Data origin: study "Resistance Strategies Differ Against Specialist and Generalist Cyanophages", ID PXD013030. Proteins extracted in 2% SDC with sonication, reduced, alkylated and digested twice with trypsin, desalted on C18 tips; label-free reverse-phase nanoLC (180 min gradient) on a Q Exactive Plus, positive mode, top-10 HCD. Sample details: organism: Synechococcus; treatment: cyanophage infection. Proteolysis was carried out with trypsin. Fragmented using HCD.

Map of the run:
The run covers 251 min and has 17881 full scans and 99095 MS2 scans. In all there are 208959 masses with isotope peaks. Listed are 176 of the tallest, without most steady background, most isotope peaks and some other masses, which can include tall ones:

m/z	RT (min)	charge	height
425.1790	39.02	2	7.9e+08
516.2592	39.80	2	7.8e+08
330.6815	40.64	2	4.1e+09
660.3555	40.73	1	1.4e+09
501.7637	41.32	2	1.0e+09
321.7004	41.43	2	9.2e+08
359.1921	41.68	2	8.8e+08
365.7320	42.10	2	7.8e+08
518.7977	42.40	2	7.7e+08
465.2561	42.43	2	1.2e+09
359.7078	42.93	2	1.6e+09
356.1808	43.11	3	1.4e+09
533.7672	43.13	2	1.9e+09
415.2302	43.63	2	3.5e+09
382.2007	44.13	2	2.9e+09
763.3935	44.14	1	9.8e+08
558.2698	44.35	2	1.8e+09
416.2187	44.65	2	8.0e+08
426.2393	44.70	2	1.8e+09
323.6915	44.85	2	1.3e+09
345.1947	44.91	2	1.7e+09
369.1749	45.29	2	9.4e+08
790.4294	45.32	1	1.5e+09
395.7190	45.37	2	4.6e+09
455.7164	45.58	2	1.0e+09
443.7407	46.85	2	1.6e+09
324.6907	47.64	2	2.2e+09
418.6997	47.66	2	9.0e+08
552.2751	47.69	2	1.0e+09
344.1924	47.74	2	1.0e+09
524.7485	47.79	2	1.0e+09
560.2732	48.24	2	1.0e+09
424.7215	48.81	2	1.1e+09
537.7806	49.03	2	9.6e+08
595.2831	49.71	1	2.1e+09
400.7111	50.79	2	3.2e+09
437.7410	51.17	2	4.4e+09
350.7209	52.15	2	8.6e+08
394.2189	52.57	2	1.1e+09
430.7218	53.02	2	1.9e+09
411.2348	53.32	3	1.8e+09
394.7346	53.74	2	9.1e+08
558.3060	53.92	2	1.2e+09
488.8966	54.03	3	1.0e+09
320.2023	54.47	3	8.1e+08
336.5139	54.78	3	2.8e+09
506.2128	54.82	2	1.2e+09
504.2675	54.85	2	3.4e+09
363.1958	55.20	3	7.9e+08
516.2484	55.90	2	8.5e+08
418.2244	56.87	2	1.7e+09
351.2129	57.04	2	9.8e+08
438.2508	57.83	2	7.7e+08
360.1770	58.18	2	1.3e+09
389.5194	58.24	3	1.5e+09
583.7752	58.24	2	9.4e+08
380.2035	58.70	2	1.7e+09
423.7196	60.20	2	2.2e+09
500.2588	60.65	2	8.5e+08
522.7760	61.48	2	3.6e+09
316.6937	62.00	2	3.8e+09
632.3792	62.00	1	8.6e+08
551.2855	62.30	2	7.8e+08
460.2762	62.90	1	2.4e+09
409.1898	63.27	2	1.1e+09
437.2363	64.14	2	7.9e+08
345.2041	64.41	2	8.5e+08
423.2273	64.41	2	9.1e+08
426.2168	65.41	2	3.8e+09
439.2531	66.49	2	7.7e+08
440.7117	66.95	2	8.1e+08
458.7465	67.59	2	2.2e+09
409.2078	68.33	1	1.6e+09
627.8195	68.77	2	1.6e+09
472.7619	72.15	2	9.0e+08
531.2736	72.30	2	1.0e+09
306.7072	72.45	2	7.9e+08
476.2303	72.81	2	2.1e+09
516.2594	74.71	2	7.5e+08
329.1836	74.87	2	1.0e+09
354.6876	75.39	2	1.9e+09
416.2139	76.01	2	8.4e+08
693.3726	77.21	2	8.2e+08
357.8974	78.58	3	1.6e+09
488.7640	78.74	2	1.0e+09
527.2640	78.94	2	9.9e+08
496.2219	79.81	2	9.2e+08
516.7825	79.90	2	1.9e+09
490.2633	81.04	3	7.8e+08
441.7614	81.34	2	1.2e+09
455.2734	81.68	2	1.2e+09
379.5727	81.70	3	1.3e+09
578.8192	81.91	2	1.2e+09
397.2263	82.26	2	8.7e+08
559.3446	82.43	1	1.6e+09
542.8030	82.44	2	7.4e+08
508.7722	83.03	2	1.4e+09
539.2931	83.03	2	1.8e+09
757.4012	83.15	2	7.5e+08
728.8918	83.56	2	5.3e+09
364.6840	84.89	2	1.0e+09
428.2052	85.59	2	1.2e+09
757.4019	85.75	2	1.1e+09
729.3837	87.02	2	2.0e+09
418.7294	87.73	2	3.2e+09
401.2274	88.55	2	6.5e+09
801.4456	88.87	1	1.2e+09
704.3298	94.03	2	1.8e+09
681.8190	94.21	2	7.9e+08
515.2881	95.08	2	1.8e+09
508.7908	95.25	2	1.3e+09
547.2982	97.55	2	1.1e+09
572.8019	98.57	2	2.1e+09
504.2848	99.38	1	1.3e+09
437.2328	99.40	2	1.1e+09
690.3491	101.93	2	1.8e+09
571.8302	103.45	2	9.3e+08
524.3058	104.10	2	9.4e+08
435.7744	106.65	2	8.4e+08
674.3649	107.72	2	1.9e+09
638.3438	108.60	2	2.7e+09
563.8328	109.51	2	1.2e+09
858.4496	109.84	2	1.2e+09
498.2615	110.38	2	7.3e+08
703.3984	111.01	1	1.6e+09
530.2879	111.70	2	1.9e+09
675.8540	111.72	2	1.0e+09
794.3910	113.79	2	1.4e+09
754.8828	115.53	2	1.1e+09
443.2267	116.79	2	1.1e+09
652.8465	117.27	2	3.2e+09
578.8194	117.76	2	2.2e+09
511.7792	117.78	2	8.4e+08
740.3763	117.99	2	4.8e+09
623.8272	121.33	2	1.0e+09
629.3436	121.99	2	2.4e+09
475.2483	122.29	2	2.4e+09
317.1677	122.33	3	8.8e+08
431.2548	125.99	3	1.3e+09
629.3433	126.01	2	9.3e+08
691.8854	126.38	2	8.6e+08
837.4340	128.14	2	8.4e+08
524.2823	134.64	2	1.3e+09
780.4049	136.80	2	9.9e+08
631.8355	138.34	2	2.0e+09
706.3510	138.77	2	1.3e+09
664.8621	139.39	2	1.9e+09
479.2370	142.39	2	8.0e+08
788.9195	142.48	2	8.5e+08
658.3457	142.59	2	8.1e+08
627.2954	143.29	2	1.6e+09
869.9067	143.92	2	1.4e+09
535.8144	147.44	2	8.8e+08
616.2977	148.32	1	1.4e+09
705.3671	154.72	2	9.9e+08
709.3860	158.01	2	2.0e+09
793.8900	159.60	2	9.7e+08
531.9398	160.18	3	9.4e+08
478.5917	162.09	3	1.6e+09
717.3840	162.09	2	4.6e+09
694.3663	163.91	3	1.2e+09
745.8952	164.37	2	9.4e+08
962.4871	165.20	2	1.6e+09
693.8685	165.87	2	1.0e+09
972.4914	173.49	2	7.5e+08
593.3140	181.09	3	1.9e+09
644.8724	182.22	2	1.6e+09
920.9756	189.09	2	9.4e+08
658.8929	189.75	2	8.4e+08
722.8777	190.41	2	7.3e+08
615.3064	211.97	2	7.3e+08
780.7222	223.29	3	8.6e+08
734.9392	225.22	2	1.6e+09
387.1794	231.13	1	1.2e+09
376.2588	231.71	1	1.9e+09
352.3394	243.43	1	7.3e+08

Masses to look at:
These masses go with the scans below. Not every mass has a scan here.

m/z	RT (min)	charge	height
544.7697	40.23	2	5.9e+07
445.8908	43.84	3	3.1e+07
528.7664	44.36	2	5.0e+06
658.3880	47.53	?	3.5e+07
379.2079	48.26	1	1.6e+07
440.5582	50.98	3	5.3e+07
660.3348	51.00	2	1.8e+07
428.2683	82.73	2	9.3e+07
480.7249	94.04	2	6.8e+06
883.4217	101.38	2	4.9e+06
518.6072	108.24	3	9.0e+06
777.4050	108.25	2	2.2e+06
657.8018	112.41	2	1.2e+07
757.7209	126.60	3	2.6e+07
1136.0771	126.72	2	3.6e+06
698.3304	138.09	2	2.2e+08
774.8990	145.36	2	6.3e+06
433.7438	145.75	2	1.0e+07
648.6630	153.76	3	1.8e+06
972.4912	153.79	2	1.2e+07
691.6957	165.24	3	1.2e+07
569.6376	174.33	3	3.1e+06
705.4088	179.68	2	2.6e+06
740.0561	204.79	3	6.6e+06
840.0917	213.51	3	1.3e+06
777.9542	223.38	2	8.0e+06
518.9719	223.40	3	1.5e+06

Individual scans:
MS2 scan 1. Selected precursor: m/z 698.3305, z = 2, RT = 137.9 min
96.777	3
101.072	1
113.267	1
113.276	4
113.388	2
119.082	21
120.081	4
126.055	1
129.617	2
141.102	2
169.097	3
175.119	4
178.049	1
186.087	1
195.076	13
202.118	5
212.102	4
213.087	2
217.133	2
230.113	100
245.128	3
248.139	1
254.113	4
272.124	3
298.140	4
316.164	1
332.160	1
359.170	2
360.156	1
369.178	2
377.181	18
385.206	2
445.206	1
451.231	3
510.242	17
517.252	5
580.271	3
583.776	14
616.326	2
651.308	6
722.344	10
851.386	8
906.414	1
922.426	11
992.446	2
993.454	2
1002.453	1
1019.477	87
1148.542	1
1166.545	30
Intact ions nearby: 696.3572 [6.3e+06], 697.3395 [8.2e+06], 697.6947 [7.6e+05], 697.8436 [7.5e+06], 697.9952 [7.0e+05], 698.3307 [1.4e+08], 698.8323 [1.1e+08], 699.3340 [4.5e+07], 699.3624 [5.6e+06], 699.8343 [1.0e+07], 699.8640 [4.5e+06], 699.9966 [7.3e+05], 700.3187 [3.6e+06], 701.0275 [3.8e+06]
Leading candidate: TQFPAEAAEFER (confidence 0.99)
Ions assigned:
imm. Q: 101.072
imm. F: 120.081
PA-CO internal: 141.102
PA internal: 169.097
y1: 175.119
a2: 202.118
b2-H2O: 212.102
b2-NH3: 213.087
FP-CO internal: 217.133
b2: 230.113
FP internal: 245.128
AEA-H2O internal: 254.113
AEA internal: 272.124
PAE internal: 298.140
FPA internal: 316.164
b3-H2O: 359.170
b3-NH3: 360.156
PAEA internal: 369.178
b3: 377.181
FPAE internal: 445.206
y3: 451.231
y9(2+): 510.242
y4: 580.271
y10(2+): 583.776
y5: 651.308
y6: 722.344
y7: 851.386
y8: 922.426
y9-NH3: 1002.453
y9: 1019.477
y10-H2O: 1148.542
y10: 1166.545

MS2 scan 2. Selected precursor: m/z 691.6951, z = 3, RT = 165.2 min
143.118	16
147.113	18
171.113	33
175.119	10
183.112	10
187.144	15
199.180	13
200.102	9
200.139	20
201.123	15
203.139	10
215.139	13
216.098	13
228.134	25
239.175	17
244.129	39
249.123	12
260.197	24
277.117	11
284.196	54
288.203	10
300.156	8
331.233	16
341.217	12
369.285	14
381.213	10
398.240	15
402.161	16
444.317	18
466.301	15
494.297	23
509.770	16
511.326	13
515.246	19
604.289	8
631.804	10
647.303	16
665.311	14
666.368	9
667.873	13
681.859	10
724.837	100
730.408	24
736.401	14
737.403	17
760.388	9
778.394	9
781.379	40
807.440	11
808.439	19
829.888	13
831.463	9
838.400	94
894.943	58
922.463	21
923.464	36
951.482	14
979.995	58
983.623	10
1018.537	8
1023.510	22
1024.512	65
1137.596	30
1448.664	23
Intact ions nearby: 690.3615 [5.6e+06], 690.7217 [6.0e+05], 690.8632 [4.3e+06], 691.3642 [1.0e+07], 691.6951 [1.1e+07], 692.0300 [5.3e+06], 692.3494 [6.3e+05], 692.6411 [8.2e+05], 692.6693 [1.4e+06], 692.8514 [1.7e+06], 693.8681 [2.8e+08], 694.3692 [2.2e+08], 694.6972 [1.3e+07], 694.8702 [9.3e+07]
Leading candidate: IGLLNIGEEDC[+57.0215]KGNDLALK picked at isotope +1 (confidence 0.99)
Ions assigned:
a2: 143.118
y1: 147.113
b2: 171.113
LN-CO internal: 200.139
LN internal: 228.134
y2: 260.197
b3: 284.196
IGE internal: 300.156
y3: 331.233
LLN internal: 341.217
GLLN internal: 398.240
y4: 444.317
b5-NH3: 494.297
y9(2+): 509.770
b5: 511.326
y11(2+): 631.804
y13(2+): 724.837
y7: 730.408
y14(2+): 781.379
y15-NH3(2+): 829.888
y15(2+): 838.400
y16(2+): 894.943
y17(2+): 951.482
y18(2+): 979.995
y9: 1018.537
y13: 1448.664

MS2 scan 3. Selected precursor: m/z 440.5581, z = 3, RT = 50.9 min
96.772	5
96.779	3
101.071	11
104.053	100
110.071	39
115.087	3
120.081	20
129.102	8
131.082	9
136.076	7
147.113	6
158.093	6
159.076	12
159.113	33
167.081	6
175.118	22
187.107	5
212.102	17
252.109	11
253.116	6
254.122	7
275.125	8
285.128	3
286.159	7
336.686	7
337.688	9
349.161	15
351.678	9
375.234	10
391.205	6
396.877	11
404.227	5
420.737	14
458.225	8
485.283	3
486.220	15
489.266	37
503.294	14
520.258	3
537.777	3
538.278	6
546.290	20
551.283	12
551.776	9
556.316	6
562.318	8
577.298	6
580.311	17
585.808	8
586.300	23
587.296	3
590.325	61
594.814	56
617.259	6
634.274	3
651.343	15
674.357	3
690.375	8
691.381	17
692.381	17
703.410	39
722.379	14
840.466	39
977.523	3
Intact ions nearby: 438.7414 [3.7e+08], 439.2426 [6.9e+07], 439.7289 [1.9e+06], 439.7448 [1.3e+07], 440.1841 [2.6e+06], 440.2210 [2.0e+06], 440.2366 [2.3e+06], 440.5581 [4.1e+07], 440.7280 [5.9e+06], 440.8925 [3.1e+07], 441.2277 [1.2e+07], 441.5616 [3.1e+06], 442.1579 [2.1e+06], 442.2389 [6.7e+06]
Leading candidate: MPNHHLSQTVR (confidence 0.99)
Ions assigned:
imm. Q: 101.071
imm. M: 104.053
imm. H: 110.071
y1-NH3: 158.093
y1: 175.118
PN internal: 212.102
NH internal: 252.109
HH internal: 275.125
PNH internal: 349.161
y3: 375.234
y10(3+): 396.877
y7(2+): 420.737
y4-H2O: 485.283
PNHH internal: 486.220
y8(2+): 489.266
y4: 503.294
y9-NH3(2+): 537.777
y9(2+): 546.290
y10-H2O(2+): 585.808
y10-NH3(2+): 586.300
y5: 590.325
y10(2+): 594.814
b5: 617.259
y6: 703.410
y7: 840.466
y8: 977.523

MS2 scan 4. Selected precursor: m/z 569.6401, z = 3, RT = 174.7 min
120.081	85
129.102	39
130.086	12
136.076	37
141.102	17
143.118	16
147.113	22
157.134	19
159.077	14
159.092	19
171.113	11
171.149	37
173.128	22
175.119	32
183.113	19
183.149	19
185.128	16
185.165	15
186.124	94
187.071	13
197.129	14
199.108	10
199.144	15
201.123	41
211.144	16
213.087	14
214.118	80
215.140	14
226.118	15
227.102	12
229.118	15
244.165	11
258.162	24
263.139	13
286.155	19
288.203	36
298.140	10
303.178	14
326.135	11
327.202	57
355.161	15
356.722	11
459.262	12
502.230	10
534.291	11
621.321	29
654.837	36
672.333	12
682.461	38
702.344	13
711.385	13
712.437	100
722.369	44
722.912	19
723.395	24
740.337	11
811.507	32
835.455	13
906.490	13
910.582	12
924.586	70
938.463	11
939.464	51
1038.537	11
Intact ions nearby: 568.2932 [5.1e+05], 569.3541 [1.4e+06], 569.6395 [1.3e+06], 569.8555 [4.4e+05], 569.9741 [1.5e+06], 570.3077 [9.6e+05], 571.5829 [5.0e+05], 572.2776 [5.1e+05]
Leading candidate: WVIPLLGGHSSGAEQR (confidence 0.60); or TIANMTRILEDLGMK picked at isotope +1 (confidence 0.05); or none of these (confidence 0.35)
Ions assigned (top candidate):
imm. W: 159.092
y1: 175.119
a2: 258.162
b2: 286.155
y2: 303.178
y13(2+): 654.837
y14(2+): 711.385

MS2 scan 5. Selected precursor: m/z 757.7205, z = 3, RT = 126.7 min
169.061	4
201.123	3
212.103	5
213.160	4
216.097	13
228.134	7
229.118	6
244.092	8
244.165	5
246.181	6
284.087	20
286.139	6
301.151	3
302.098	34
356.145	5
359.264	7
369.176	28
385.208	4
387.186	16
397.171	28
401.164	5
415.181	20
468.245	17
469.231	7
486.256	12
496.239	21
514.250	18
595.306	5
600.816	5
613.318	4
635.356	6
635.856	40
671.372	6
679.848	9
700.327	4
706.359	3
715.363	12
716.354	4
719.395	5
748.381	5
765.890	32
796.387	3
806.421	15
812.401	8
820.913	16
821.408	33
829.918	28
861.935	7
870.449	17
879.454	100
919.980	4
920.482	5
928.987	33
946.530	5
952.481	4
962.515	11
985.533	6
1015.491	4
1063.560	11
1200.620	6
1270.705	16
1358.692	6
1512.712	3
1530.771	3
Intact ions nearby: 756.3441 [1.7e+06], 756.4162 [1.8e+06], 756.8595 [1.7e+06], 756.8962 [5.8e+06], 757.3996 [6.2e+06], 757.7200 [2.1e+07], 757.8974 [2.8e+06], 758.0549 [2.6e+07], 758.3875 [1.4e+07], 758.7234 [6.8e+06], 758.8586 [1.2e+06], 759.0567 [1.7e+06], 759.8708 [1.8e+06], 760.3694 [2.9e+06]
Leading candidate: EGDLVVQTAGTHTGVSGSTDLVK (confidence 0.99)
Ions assigned:
b2-H2O: 169.061
DL-CO internal: 201.123
LV internal: 213.160
VQ internal: 228.134
DL internal: 229.118
y2: 246.181
b3-H2O: 284.087
GDL internal: 286.139
QTA internal: 301.151
b3: 302.098
y3: 359.264
GDLV internal: 385.208
a4: 387.186
b4-H2O: 397.171
b4: 415.181
a5: 486.256
b5-H2O: 496.239
b5: 514.250
b6-H2O: 595.306
y12(2+): 600.816
b6: 613.318
y14(2+): 679.848
y15-H2O(2+): 706.359
y15(2+): 715.363
y7: 719.395
y16(2+): 765.890
b17-H2O(2+): 796.387
y8: 806.421
y17-H2O(2+): 820.913
y17-NH3(2+): 821.408
y17(2+): 829.918
y18-H2O(2+): 870.449
y18(2+): 879.454
y19-H2O(2+): 919.980
y19-NH3(2+): 920.482
y19(2+): 928.987
y10: 962.515
y20(2+): 985.533
y11: 1063.560
y12: 1200.620
y14: 1358.692
y16: 1530.771

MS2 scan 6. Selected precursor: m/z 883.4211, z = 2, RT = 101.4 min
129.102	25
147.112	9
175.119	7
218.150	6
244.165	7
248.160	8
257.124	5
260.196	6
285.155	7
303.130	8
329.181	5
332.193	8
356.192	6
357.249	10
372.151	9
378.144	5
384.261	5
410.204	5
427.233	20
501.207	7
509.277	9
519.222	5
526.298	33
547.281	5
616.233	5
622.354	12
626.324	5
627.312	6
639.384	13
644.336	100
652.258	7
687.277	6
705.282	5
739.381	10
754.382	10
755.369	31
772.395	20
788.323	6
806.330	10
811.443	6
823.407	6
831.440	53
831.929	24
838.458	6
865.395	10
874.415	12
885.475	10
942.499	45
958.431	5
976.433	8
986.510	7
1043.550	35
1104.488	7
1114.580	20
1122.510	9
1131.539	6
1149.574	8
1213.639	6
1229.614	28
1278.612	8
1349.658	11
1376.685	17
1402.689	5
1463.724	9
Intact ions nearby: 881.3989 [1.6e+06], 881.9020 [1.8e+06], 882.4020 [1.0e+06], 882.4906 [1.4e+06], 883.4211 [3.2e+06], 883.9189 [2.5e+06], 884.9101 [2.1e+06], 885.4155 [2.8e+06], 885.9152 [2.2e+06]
Leading candidate: GSGTSFDATGIQPSQNAK (confidence 0.99)
Ions assigned:
y1-H2O: 129.102
y1: 147.112
y2: 218.150
b4: 303.130
y3: 332.193
b5-H2O: 372.151
b6-H2O: 519.222
y5: 547.281
y6-H2O: 626.324
y6-NH3: 627.312
y6: 644.336
b7: 652.258
b8-H2O: 705.282
y7-H2O: 754.382
y7-NH3: 755.369
y7: 772.395
b9-H2O: 806.330
precursor-H2O(2+): 874.415
y8: 885.475
y9: 942.499
b11-H2O: 976.433
y10: 1043.550
b12-H2O: 1104.488
y11: 1114.580
b12: 1122.510
y12: 1229.614
y13: 1376.685
y14: 1463.724

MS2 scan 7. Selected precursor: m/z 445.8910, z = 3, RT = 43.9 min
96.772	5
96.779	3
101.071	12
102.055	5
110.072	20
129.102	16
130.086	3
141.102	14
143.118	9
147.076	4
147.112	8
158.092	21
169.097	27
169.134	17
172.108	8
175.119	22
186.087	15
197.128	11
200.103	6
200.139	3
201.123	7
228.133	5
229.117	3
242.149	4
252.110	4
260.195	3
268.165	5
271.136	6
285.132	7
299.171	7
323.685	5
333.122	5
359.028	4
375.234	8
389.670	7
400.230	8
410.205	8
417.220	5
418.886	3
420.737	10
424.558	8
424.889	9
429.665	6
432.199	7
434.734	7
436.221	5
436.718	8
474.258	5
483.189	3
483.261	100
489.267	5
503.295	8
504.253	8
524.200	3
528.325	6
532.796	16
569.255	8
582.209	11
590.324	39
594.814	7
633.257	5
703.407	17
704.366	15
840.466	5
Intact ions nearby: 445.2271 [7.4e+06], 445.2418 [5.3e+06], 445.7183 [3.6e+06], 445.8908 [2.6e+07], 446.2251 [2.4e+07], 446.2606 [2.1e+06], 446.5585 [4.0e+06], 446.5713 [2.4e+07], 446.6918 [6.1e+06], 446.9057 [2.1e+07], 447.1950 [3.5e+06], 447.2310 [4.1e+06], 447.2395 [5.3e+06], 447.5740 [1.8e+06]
Against scan 3, this peptide measures about 16.00 Da heavier. Recurring here: that scan's y3, y4, y5, y6, y7, y7(2+), y8(2+) and y10(2+). Moved by the same mass: that scan's b5 to 633.257.
Leading candidate: M[+15.9949]PNHHLSQTVR (confidence 0.99)
Ions assigned:
imm. Q: 101.071
imm. H: 110.072
y1-NH3: 158.092
y1: 175.119
y3: 375.234
y7(2+): 420.737
precursor-CH4SO(3+): 424.558
precursor-CH4SO(3+)+i: 424.889
b4-CH4SO: 432.199
y8(2+): 489.267
y4: 503.295
b5-CH4SO: 569.255
y5: 590.324
y10(2+): 594.814
b5: 633.257
y6: 703.407
y7: 840.466

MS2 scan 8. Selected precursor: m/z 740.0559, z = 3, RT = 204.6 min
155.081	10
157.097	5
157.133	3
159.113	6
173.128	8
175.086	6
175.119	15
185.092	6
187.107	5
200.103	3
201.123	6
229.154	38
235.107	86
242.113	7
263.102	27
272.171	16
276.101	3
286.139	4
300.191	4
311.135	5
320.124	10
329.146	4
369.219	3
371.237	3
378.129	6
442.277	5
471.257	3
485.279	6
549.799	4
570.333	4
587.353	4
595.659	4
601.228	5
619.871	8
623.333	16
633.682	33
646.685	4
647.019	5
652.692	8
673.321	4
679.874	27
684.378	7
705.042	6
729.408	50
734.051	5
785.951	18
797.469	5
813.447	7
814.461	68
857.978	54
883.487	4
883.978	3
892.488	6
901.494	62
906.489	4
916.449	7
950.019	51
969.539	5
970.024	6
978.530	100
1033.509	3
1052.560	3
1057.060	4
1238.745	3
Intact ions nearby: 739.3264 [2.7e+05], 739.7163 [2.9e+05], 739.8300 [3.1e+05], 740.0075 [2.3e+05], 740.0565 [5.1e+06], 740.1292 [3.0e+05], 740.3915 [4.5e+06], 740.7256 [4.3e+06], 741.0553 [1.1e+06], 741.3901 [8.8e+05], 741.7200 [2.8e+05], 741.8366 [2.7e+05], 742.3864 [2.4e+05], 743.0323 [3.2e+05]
Leading candidate: DFGPSSGIVLFERPEALVER (confidence 0.99)
Ions assigned:
GP internal: 155.081
PS-CO internal: 157.097
y1: 175.119
PS internal: 185.092
a2: 235.107
GPS internal: 242.113
b2: 263.102
b3: 320.124
GPSS internal: 329.146
y8(2+): 485.279
y9(2+): 549.799
y5: 587.353
y10(2+): 623.333
y17(3+): 633.682
y18(3+): 652.692
y11(2+): 679.874
y12(2+): 729.408
precursor-H2O(3+): 734.051
y13(2+): 785.951
y7: 813.447
y14(2+): 814.461
y15(2+): 857.978
y16-H2O(2+): 892.488
y16(2+): 901.494
y17(2+): 950.019
y8: 969.539
y18-NH3(2+): 970.024
y18(2+): 978.530

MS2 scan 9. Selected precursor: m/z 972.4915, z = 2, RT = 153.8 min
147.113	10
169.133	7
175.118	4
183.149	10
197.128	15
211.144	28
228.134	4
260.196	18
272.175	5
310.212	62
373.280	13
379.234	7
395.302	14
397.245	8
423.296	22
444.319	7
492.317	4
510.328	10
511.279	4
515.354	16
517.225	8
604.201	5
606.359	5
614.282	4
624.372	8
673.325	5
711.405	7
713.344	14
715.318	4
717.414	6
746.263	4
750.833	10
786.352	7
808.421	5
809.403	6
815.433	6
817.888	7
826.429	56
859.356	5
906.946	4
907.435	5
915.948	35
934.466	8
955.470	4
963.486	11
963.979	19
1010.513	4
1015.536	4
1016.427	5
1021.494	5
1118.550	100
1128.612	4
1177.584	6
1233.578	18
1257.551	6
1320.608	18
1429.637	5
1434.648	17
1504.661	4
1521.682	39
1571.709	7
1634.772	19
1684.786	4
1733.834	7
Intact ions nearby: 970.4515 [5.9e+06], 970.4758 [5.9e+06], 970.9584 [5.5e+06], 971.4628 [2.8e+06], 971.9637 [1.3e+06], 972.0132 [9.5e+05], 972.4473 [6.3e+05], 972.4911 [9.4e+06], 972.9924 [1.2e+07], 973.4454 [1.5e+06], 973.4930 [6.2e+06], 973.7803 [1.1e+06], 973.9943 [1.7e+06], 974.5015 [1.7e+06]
Leading candidate: IPVLSNSDPSGC[+57.0215]SDAALLK (confidence 0.99)
Ions assigned:
y1: 147.113
PV-CO internal: 169.133
a2: 183.149
PV internal: 197.128
b2: 211.144
y2: 260.196
b3: 310.212
y3: 373.280
a4: 395.302
PVLS internal: 397.245
b4: 423.296
y4: 444.319
b5-H2O: 492.317
b5: 510.328
y5: 515.354
PSGC[+57.0215]SD internal: 604.201
b6-H2O: 606.359
b6: 624.372
b7: 711.405
y7: 717.414
b8-H2O: 808.421
b8-NH3: 809.403
y16(2+): 817.888
b8: 826.429
y18-H2O(2+): 906.946
y18-NH3(2+): 907.435
y18(2+): 915.948
y9: 934.466
precursor-H2O(2+): 963.486
precursor-NH3(2+): 963.979
b10: 1010.513
y10: 1021.494
y11: 1118.550
y12: 1233.578
y13: 1320.608
b14: 1429.637
y14: 1434.648
y15-NH3: 1504.661
y15: 1521.682
b16: 1571.709
y16: 1634.772
b17: 1684.786
y17: 1733.834

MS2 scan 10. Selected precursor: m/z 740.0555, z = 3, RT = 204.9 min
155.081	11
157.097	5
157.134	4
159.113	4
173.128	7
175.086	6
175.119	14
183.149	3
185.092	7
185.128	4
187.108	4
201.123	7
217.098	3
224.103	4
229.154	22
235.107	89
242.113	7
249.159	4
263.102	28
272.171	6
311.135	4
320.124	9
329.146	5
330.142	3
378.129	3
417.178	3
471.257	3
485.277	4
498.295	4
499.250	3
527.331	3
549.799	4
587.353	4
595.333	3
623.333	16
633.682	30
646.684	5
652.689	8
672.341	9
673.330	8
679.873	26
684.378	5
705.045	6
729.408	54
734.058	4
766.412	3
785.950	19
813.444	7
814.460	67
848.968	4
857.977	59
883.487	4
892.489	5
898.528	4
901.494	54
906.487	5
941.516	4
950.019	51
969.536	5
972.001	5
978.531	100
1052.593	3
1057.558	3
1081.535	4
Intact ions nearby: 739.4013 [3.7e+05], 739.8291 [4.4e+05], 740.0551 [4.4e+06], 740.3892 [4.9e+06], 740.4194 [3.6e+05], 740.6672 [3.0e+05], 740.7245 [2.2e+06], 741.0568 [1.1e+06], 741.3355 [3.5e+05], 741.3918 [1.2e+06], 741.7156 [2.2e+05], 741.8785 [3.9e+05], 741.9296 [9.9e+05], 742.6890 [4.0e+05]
The same precursor as scan 8 and at about the same time. The peaks in common include that scan's y13(2+), y14(2+), y15(2+), y16(2+), y17(2+), y17(3+), y18(2+) and y18(3+).
Leading candidate: DFGPSSGIVLFERPEALVER (confidence 0.99)
Ions assigned:
GP internal: 155.081
PS-CO internal: 157.097
AL-CO internal: 157.134
y1: 175.119
PS internal: 185.092
AL internal: 185.128
GPS-H2O internal: 224.103
a2: 235.107
GPS internal: 242.113
b2: 263.102
b3: 320.124
GPSS internal: 329.146
b4: 417.178
y8(2+): 485.277
y9(2+): 549.799
y5: 587.353
y10(2+): 623.333
y17(3+): 633.682
y18(3+): 652.689
y11(2+): 679.873
y12(2+): 729.408
y13(2+): 785.950
y7: 813.444
y14(2+): 814.460
y15-H2O(2+): 848.968
y15(2+): 857.977
y16-H2O(2+): 892.489
y16(2+): 901.494
y17(2+): 950.019
y18(2+): 978.531

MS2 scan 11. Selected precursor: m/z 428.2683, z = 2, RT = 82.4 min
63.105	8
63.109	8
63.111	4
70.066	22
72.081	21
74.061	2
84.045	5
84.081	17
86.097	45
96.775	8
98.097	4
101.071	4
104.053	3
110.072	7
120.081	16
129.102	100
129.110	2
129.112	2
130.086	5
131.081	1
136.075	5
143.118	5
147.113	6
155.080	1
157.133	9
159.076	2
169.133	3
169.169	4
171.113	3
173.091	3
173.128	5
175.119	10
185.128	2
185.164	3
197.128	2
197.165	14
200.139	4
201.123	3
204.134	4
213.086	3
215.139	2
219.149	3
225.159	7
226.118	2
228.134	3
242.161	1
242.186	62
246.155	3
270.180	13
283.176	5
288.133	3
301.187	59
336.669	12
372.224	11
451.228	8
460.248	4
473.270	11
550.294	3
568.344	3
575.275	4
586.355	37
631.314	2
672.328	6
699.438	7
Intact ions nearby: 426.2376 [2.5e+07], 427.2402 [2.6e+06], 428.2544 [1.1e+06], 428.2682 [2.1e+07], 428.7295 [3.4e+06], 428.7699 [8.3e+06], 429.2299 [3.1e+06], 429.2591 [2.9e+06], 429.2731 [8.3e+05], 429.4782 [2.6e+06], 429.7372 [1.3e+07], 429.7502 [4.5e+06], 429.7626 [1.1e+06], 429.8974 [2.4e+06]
Leading candidate: [+57.0215]-VILTAPGK (confidence 0.65); or [+57.0215]-VLITAPGK (confidence 0.20)
Ions assigned (top candidate):
imm. P: 70.066
imm. V: 72.081
imm. T: 74.061
imm. K-NH3: 84.081
imm. L/I: 86.097
a1: 129.102
y1-NH3: 130.086
y1: 147.113
PG internal: 155.080
TA internal: 173.091
LT-H2O internal: 197.128
y2: 204.134
LT internal: 215.139
APG internal: 226.118
y5-H2O(2+): 228.134
a2: 242.186
b2: 270.180
y3-H2O: 283.176
y3: 301.187
y4: 372.224
y5: 473.270
y6-H2O: 568.344
y6: 586.355
y7: 699.438

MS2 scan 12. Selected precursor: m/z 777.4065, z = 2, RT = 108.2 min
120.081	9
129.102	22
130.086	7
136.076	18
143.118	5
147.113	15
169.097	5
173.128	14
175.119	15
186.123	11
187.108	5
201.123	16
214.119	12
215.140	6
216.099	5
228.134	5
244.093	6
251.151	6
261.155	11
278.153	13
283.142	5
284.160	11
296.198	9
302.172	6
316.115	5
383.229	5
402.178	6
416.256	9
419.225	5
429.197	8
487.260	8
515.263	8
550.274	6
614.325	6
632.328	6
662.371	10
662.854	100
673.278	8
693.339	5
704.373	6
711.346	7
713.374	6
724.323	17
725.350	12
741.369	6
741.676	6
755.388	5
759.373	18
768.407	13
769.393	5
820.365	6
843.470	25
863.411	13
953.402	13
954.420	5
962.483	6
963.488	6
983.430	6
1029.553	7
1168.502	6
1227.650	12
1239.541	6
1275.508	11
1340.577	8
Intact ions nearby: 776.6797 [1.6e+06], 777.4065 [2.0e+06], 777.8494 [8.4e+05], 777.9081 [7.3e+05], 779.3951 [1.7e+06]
Leading candidate: AGTPPTWPSKDQLR (confidence 0.99)
Ions assigned:
y1: 175.119
y3: 416.256
y10(2+): 614.325
y11(2+): 662.854
b7-H2O: 693.339
y12-H2O(2+): 704.373
b7: 711.346
y12(2+): 713.374
precursor-H2O(2+): 768.407
y7: 843.470
y8: 1029.553
y10: 1227.650

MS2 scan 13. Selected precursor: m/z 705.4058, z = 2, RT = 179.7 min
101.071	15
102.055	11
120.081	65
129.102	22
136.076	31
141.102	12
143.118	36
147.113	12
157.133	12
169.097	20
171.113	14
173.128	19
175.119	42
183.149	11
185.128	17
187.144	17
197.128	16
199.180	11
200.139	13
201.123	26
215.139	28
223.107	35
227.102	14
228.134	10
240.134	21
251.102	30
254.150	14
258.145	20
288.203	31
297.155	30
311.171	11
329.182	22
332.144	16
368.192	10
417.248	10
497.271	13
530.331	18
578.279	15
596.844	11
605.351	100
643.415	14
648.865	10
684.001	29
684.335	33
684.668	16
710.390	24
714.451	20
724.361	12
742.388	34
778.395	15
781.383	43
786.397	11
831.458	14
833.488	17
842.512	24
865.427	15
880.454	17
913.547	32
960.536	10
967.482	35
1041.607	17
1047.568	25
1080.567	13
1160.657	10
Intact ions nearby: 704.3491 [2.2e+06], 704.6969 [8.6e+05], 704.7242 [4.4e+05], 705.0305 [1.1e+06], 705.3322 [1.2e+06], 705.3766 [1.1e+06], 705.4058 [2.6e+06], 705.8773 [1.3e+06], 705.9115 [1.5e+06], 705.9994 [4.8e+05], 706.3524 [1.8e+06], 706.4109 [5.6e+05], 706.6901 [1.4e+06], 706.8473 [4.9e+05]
Leading candidate: LSPAQAQAILELR (confidence 0.99)
Ions assigned:
imm. Q: 101.071
imm. E: 102.055
a2: 173.128
y1: 175.119
b2: 201.123
y2: 288.203
PAQ internal: 297.155
PAQA internal: 368.192
y3: 417.248
b5: 497.271
y4: 530.331
y11-NH3(2+): 596.844
y11(2+): 605.351
y5: 643.415
y12(2+): 648.865
y6: 714.451
y7: 842.512
y8: 913.547
y9: 1041.607

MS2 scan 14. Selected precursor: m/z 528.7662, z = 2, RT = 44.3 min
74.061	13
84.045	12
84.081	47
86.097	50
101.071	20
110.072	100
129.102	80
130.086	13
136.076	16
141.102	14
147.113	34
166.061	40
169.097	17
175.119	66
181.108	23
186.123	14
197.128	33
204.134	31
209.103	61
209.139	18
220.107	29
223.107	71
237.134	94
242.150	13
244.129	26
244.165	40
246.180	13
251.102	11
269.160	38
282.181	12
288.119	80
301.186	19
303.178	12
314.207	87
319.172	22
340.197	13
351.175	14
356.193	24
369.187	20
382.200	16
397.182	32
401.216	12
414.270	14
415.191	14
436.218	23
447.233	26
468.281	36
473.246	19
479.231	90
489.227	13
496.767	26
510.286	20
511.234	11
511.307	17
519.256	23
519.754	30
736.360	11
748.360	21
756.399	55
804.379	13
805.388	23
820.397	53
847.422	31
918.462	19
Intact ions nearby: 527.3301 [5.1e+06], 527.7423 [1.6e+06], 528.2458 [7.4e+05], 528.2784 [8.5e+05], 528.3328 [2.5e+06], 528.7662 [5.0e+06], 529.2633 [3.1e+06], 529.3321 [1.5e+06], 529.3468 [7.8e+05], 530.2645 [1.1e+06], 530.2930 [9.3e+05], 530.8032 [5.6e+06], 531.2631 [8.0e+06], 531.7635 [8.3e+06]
Leading candidate: VHNM[+15.9949]VVGER (confidence 0.99)
Ions assigned:
imm. E-H2O: 84.045
imm. H: 110.072
y1: 175.119
a2: 209.139
b2: 237.134
b3: 351.175
y8-CH4SO(2+): 447.233
y8(2+): 479.231
precursor-CH4SO(2+): 496.767
y7-CH4SO: 756.399
y7: 820.397

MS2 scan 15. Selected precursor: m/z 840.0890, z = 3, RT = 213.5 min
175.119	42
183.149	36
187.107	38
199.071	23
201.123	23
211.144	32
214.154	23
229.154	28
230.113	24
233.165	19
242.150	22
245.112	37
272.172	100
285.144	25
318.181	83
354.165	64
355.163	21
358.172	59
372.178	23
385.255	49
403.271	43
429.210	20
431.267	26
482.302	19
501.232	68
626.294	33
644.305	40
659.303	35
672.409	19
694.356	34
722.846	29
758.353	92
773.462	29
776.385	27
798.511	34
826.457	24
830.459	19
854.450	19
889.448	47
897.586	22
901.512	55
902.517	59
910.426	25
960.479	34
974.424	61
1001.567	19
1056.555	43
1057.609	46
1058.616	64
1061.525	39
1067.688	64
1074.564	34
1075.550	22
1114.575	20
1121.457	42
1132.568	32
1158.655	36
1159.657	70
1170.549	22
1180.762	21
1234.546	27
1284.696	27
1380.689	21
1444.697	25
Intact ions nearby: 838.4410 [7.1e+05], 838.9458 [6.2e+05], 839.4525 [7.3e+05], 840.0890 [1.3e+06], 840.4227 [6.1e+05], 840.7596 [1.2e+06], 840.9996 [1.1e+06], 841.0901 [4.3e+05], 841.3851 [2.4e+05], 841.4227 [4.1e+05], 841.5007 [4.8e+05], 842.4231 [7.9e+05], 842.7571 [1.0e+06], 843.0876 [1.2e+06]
Leading candidate: IGFIPITC[+57.0215]ATPIIM[+15.9949]SEPM[+15.9949]GFYK (confidence 0.90)
Ions assigned:
b3: 318.181
a4: 403.271
b4: 431.267
PITC[+57.0215]AT internal: 644.305
y6-CH4SO: 694.356
y12(2+): 722.846
y6: 758.353
y8-CH4SO: 910.426
y8: 974.424
b10-H2O: 1056.555
b10: 1074.564
y9: 1121.457
y10-CH4SO: 1170.549
y10: 1234.546
b12: 1284.696
y12-CH4SO: 1380.689
y12: 1444.697

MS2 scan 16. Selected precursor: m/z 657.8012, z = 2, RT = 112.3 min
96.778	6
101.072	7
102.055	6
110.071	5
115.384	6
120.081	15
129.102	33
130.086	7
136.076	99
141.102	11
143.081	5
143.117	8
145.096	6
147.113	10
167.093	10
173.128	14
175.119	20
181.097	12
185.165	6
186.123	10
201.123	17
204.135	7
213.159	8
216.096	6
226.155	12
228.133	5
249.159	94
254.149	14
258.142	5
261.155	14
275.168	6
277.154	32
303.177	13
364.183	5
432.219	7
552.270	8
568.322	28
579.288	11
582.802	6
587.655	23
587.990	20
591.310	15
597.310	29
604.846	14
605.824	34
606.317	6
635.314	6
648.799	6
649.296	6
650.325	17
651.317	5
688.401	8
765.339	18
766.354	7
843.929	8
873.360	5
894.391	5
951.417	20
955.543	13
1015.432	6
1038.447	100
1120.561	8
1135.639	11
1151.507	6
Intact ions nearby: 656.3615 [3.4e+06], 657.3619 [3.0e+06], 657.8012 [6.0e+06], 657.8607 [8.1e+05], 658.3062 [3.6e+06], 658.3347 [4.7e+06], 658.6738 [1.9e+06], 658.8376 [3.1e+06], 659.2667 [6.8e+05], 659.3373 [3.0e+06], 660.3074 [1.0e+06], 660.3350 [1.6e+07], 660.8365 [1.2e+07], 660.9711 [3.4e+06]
Leading candidate: YLSGEDAFEQR (confidence 0.99)
Ions assigned:
imm. Q: 101.072
imm. E: 102.055
imm. F: 120.081
imm. Y: 136.076
LS-CO internal: 173.128
y1: 175.119
LS internal: 201.123
a2: 249.159
LSG internal: 258.142
b2: 277.154
y2: 303.177
b3: 364.183
y3: 432.219
y4: 579.288
precursor-H2O(2+): 648.799
precursor-H2O(2+)+i: 649.296
y5: 650.325
y7: 894.391
y8: 951.417
y9: 1038.447

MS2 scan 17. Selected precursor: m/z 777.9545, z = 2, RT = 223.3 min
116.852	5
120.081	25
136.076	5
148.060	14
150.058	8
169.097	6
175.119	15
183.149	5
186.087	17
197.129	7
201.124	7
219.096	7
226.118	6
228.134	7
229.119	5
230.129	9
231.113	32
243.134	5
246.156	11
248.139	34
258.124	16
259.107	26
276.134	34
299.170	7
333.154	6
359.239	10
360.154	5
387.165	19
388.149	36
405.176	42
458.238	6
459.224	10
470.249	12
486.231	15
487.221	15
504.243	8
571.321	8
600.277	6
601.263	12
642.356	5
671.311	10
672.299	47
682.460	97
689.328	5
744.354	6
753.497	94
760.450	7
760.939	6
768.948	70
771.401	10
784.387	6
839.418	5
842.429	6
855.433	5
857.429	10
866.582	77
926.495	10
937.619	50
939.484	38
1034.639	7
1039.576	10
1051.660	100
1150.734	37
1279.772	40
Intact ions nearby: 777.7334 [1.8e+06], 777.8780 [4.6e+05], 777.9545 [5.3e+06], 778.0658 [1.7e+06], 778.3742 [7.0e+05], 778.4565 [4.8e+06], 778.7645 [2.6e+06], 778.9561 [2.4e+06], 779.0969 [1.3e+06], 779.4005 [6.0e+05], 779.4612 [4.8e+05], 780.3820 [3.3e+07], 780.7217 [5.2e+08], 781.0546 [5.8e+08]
Leading candidate: QFEVNALAPLLLAR (confidence 0.99)
Ions assigned:
imm. F: 120.081
AP internal: 169.097
y1: 175.119
NA internal: 186.087
EV-CO internal: 201.124
EV internal: 229.119
y2: 246.156
a2: 248.139
b2-H2O: 258.124
b2-NH3: 259.107
b2: 276.134
NAL internal: 299.170
y3: 359.239
b3-H2O: 387.165
b3-NH3: 388.149
b3: 405.176
b4-H2O: 486.231
b4-NH3: 487.221
b4: 504.243
b5-H2O: 600.277
b5-NH3: 601.263
b6-H2O: 671.311
b6-NH3: 672.299
y6: 682.460
b6: 689.328
y7: 753.497
precursor-H2O(2+): 768.948
b8-H2O: 855.433
y8: 866.582
y9: 937.619
y10-NH3: 1034.639
y10: 1051.660
y11: 1150.734
y12: 1279.772

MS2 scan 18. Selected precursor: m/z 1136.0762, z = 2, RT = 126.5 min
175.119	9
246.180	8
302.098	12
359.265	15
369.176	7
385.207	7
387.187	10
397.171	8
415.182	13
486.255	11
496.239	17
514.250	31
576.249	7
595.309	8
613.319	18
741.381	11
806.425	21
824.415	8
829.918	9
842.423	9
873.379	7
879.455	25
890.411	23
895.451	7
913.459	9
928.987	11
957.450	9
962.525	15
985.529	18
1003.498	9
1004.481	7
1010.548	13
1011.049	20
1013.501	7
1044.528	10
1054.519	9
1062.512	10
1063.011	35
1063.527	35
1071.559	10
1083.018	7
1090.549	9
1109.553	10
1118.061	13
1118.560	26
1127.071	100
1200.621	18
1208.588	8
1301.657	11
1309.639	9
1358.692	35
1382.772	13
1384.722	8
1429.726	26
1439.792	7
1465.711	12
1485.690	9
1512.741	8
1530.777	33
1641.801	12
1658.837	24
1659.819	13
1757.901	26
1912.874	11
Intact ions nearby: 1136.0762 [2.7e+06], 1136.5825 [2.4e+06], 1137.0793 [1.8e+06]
The same neutral mass as scan 5, at another charge and at about the same time. Recurring here: scan 5's y10, y12, y14, y16, y17(2+), y18(2+), y19(2+) and y20(2+).
Leading candidate: EGDLVVQTAGTHTGVSGSTDLVK (confidence 0.99)
Ions assigned:
y2: 246.180
b3: 302.098
y3: 359.265
GDLV internal: 385.207
a4: 387.187
b4-H2O: 397.171
b4: 415.182
a5: 486.255
b5-H2O: 496.239
b5: 514.250
b6-H2O: 595.309
b6: 613.319
b7: 741.381
y8: 806.425
b8-H2O: 824.415
y17(2+): 829.918
b8: 842.423
y18(2+): 879.455
b9-H2O: 895.451
b9: 913.459
y19(2+): 928.987
y10: 962.525
y20(2+): 985.529
b21-H2O(2+): 1004.481
b21(2+): 1013.501
b22(2+): 1063.011
y22(2+): 1071.559
precursor-H2O(2+): 1127.071
y12: 1200.621
b12: 1208.588
y13: 1301.657
b13: 1309.639
y14: 1358.692
y15: 1429.726
b15: 1465.711
y16: 1530.777
y17-NH3: 1641.801
y17: 1658.837
y18: 1757.901
b20: 1912.874

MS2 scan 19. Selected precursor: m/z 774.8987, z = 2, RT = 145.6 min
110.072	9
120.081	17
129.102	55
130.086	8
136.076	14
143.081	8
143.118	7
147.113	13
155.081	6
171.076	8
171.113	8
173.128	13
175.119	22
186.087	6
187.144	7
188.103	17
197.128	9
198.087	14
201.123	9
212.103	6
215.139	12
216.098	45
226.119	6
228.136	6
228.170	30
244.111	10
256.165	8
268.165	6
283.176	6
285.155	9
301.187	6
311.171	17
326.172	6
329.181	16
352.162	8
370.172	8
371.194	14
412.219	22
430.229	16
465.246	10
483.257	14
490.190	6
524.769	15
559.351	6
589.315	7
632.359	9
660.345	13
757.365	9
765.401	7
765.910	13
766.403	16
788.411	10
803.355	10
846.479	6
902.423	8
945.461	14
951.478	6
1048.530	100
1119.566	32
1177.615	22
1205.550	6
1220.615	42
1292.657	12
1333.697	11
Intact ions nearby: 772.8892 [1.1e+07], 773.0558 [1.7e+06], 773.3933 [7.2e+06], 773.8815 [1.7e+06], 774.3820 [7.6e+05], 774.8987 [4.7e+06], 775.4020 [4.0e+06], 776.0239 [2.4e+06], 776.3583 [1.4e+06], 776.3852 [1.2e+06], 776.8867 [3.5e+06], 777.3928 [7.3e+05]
Leading candidate: NTLTAPYNDLEAVK (confidence 0.99)
Ions assigned:
y1-H2O: 129.102
y1-NH3: 130.086
imm. Y: 136.076
AV-CO internal: 143.118
y1: 147.113
AV internal: 171.113
TL-CO internal: 187.144
a2: 188.103
TL-H2O internal: 197.128
b2-H2O: 198.087
TL internal: 215.139
b2: 216.098
y2-H2O: 228.170
a3: 301.187
b3-H2O: 311.171
b3: 329.181
b4-H2O: 412.219
b4: 430.229
b5-H2O: 483.257
PYND internal: 490.190
y9(2+): 524.769
y7: 788.411
y8: 951.478
y9: 1048.530
y10: 1119.566
y11: 1220.615
y12: 1333.697

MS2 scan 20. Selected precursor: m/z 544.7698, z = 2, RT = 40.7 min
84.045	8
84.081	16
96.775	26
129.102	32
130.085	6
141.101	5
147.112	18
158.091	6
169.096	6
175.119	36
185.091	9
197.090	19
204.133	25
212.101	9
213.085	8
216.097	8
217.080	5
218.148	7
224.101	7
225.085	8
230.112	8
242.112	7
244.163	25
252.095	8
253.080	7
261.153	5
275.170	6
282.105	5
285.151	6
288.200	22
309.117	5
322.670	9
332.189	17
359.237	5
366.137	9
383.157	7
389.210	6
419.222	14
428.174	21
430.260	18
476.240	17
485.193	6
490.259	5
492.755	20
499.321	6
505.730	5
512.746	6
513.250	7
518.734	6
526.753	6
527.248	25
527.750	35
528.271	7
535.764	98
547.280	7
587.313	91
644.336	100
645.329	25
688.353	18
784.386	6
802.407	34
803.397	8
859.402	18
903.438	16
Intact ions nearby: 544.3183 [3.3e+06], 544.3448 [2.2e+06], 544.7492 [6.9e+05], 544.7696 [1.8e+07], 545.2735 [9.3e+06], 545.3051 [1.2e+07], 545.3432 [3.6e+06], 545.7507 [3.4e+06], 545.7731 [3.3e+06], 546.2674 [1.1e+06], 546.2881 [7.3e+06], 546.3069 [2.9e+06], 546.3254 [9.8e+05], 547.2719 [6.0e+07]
Leading candidate: GQTNTPASGGAK (confidence 0.99)
Ions assigned:
imm. Q-NH3: 84.045
imm. K-NH3: 84.081
y1-H2O: 129.102
y1-NH3: 130.085
y1: 147.112
a2: 158.091
ASG internal: 216.097
y2: 218.148
y3: 275.170
y7-H2O(2+): 285.151
y4: 332.189
y5: 419.222
b5-NH3: 485.193
y6: 490.259
precursor-H2O(2+): 535.764
y7: 587.313
y8: 688.353
y9-H2O: 784.386
y9: 802.407
y10: 903.438

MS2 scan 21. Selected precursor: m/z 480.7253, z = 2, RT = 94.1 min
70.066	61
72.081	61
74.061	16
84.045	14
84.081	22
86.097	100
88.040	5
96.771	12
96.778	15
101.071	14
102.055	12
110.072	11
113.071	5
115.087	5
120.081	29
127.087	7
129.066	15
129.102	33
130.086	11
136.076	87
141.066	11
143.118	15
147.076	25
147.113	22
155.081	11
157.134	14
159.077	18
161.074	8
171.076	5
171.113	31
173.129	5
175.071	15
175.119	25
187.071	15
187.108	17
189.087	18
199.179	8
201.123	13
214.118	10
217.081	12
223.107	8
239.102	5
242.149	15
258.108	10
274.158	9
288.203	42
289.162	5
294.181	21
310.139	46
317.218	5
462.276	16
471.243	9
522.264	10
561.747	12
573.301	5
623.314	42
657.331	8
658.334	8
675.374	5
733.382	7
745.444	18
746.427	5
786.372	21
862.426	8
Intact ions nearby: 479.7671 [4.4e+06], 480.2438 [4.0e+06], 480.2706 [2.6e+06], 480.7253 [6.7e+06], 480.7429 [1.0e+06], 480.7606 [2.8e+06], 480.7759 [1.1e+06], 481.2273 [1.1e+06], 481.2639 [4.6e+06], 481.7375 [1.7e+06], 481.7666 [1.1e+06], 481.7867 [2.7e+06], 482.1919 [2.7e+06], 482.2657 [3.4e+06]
Leading candidate: SSYGYDLR (confidence 0.95)
Ions assigned:
imm. L/I: 86.097
imm. D: 88.040
imm. Y: 136.076
a2: 147.076
b2: 175.071
y1: 175.119
y2: 288.203
a3: 310.139
y5: 623.314
y6: 786.372

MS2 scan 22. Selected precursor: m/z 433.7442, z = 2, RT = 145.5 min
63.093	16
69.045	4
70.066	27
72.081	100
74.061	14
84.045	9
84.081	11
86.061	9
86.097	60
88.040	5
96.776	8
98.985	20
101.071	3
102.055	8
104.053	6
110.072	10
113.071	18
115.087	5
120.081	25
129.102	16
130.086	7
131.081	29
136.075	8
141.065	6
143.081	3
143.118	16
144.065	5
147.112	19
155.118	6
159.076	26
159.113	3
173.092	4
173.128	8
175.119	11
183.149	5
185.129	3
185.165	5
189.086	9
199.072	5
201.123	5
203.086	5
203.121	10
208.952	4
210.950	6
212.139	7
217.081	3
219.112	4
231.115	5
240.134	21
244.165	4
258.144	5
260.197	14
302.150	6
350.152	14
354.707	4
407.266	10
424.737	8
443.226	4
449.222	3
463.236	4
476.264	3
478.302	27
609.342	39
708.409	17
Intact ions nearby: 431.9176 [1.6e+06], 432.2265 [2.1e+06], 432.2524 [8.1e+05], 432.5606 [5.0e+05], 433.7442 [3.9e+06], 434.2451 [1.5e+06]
Leading candidate: GTVMAFLK (confidence 0.99)
Ions assigned:
imm. V: 72.081
imm. T: 74.061
imm. K-NH3: 84.081
imm. L/I: 86.097
imm. M: 104.053
imm. F: 120.081
y1-H2O: 129.102
y1-NH3: 130.086
a2: 131.081
b2-H2O: 141.065
y1: 147.112
b2: 159.076
TV-CO internal: 173.128
TV internal: 201.123
MA internal: 203.086
VM-CO internal: 203.121
AF internal: 219.112
VM internal: 231.115
b3-H2O: 240.134
b3: 258.144
y2: 260.197
VMA internal: 302.150
MAF internal: 350.152
y6(2+): 354.707
y3: 407.266
precursor-H2O(2+): 424.737
VMAF internal: 449.222
MAFL internal: 463.236
y4: 478.302
y5: 609.342
y6: 708.409

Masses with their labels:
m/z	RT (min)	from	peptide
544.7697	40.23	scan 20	GQTNTPASGGAK
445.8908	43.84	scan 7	M[+15.9949]PNHHLSQTVR
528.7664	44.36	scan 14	VHNM[+15.9949]VVGER
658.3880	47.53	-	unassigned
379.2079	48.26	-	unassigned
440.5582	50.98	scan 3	MPNHHLSQTVR
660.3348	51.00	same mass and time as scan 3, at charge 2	MPNHHLSQTVR
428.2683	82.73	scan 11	[+57.0215]-VILTAPGK (I or L uncertain)
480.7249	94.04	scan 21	SSYGYDLR
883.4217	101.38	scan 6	GSGTSFDATGIQPSQNAK
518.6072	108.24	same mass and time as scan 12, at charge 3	AGTPPTWPSKDQLR
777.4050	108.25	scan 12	AGTPPTWPSKDQLR
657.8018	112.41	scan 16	YLSGEDAFEQR
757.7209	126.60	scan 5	EGDLVVQTAGTHTGVSGSTDLVK
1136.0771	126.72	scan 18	EGDLVVQTAGTHTGVSGSTDLVK
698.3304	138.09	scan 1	TQFPAEAAEFER
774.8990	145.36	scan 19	NTLTAPYNDLEAVK
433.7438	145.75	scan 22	GTVMAFLK
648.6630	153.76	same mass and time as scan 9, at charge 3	IPVLSNSDPSGC[+57.0215]SDAALLK
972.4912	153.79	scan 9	IPVLSNSDPSGC[+57.0215]SDAALLK
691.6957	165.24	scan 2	IGLLNIGEEDC[+57.0215]KGNDLALK picked at isotope +1
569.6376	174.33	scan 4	WVIPLLGGHSSGAEQR (uncertain)
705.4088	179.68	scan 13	LSPAQAQAILELR
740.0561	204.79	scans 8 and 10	DFGPSSGIVLFERPEALVER
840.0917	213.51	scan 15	IGFIPITC[+57.0215]ATPIIM[+15.9949]SEPM[+15.9949]GFYK
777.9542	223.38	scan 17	QFEVNALAPLLLAR
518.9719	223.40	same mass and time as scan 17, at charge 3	QFEVNALAPLLLAR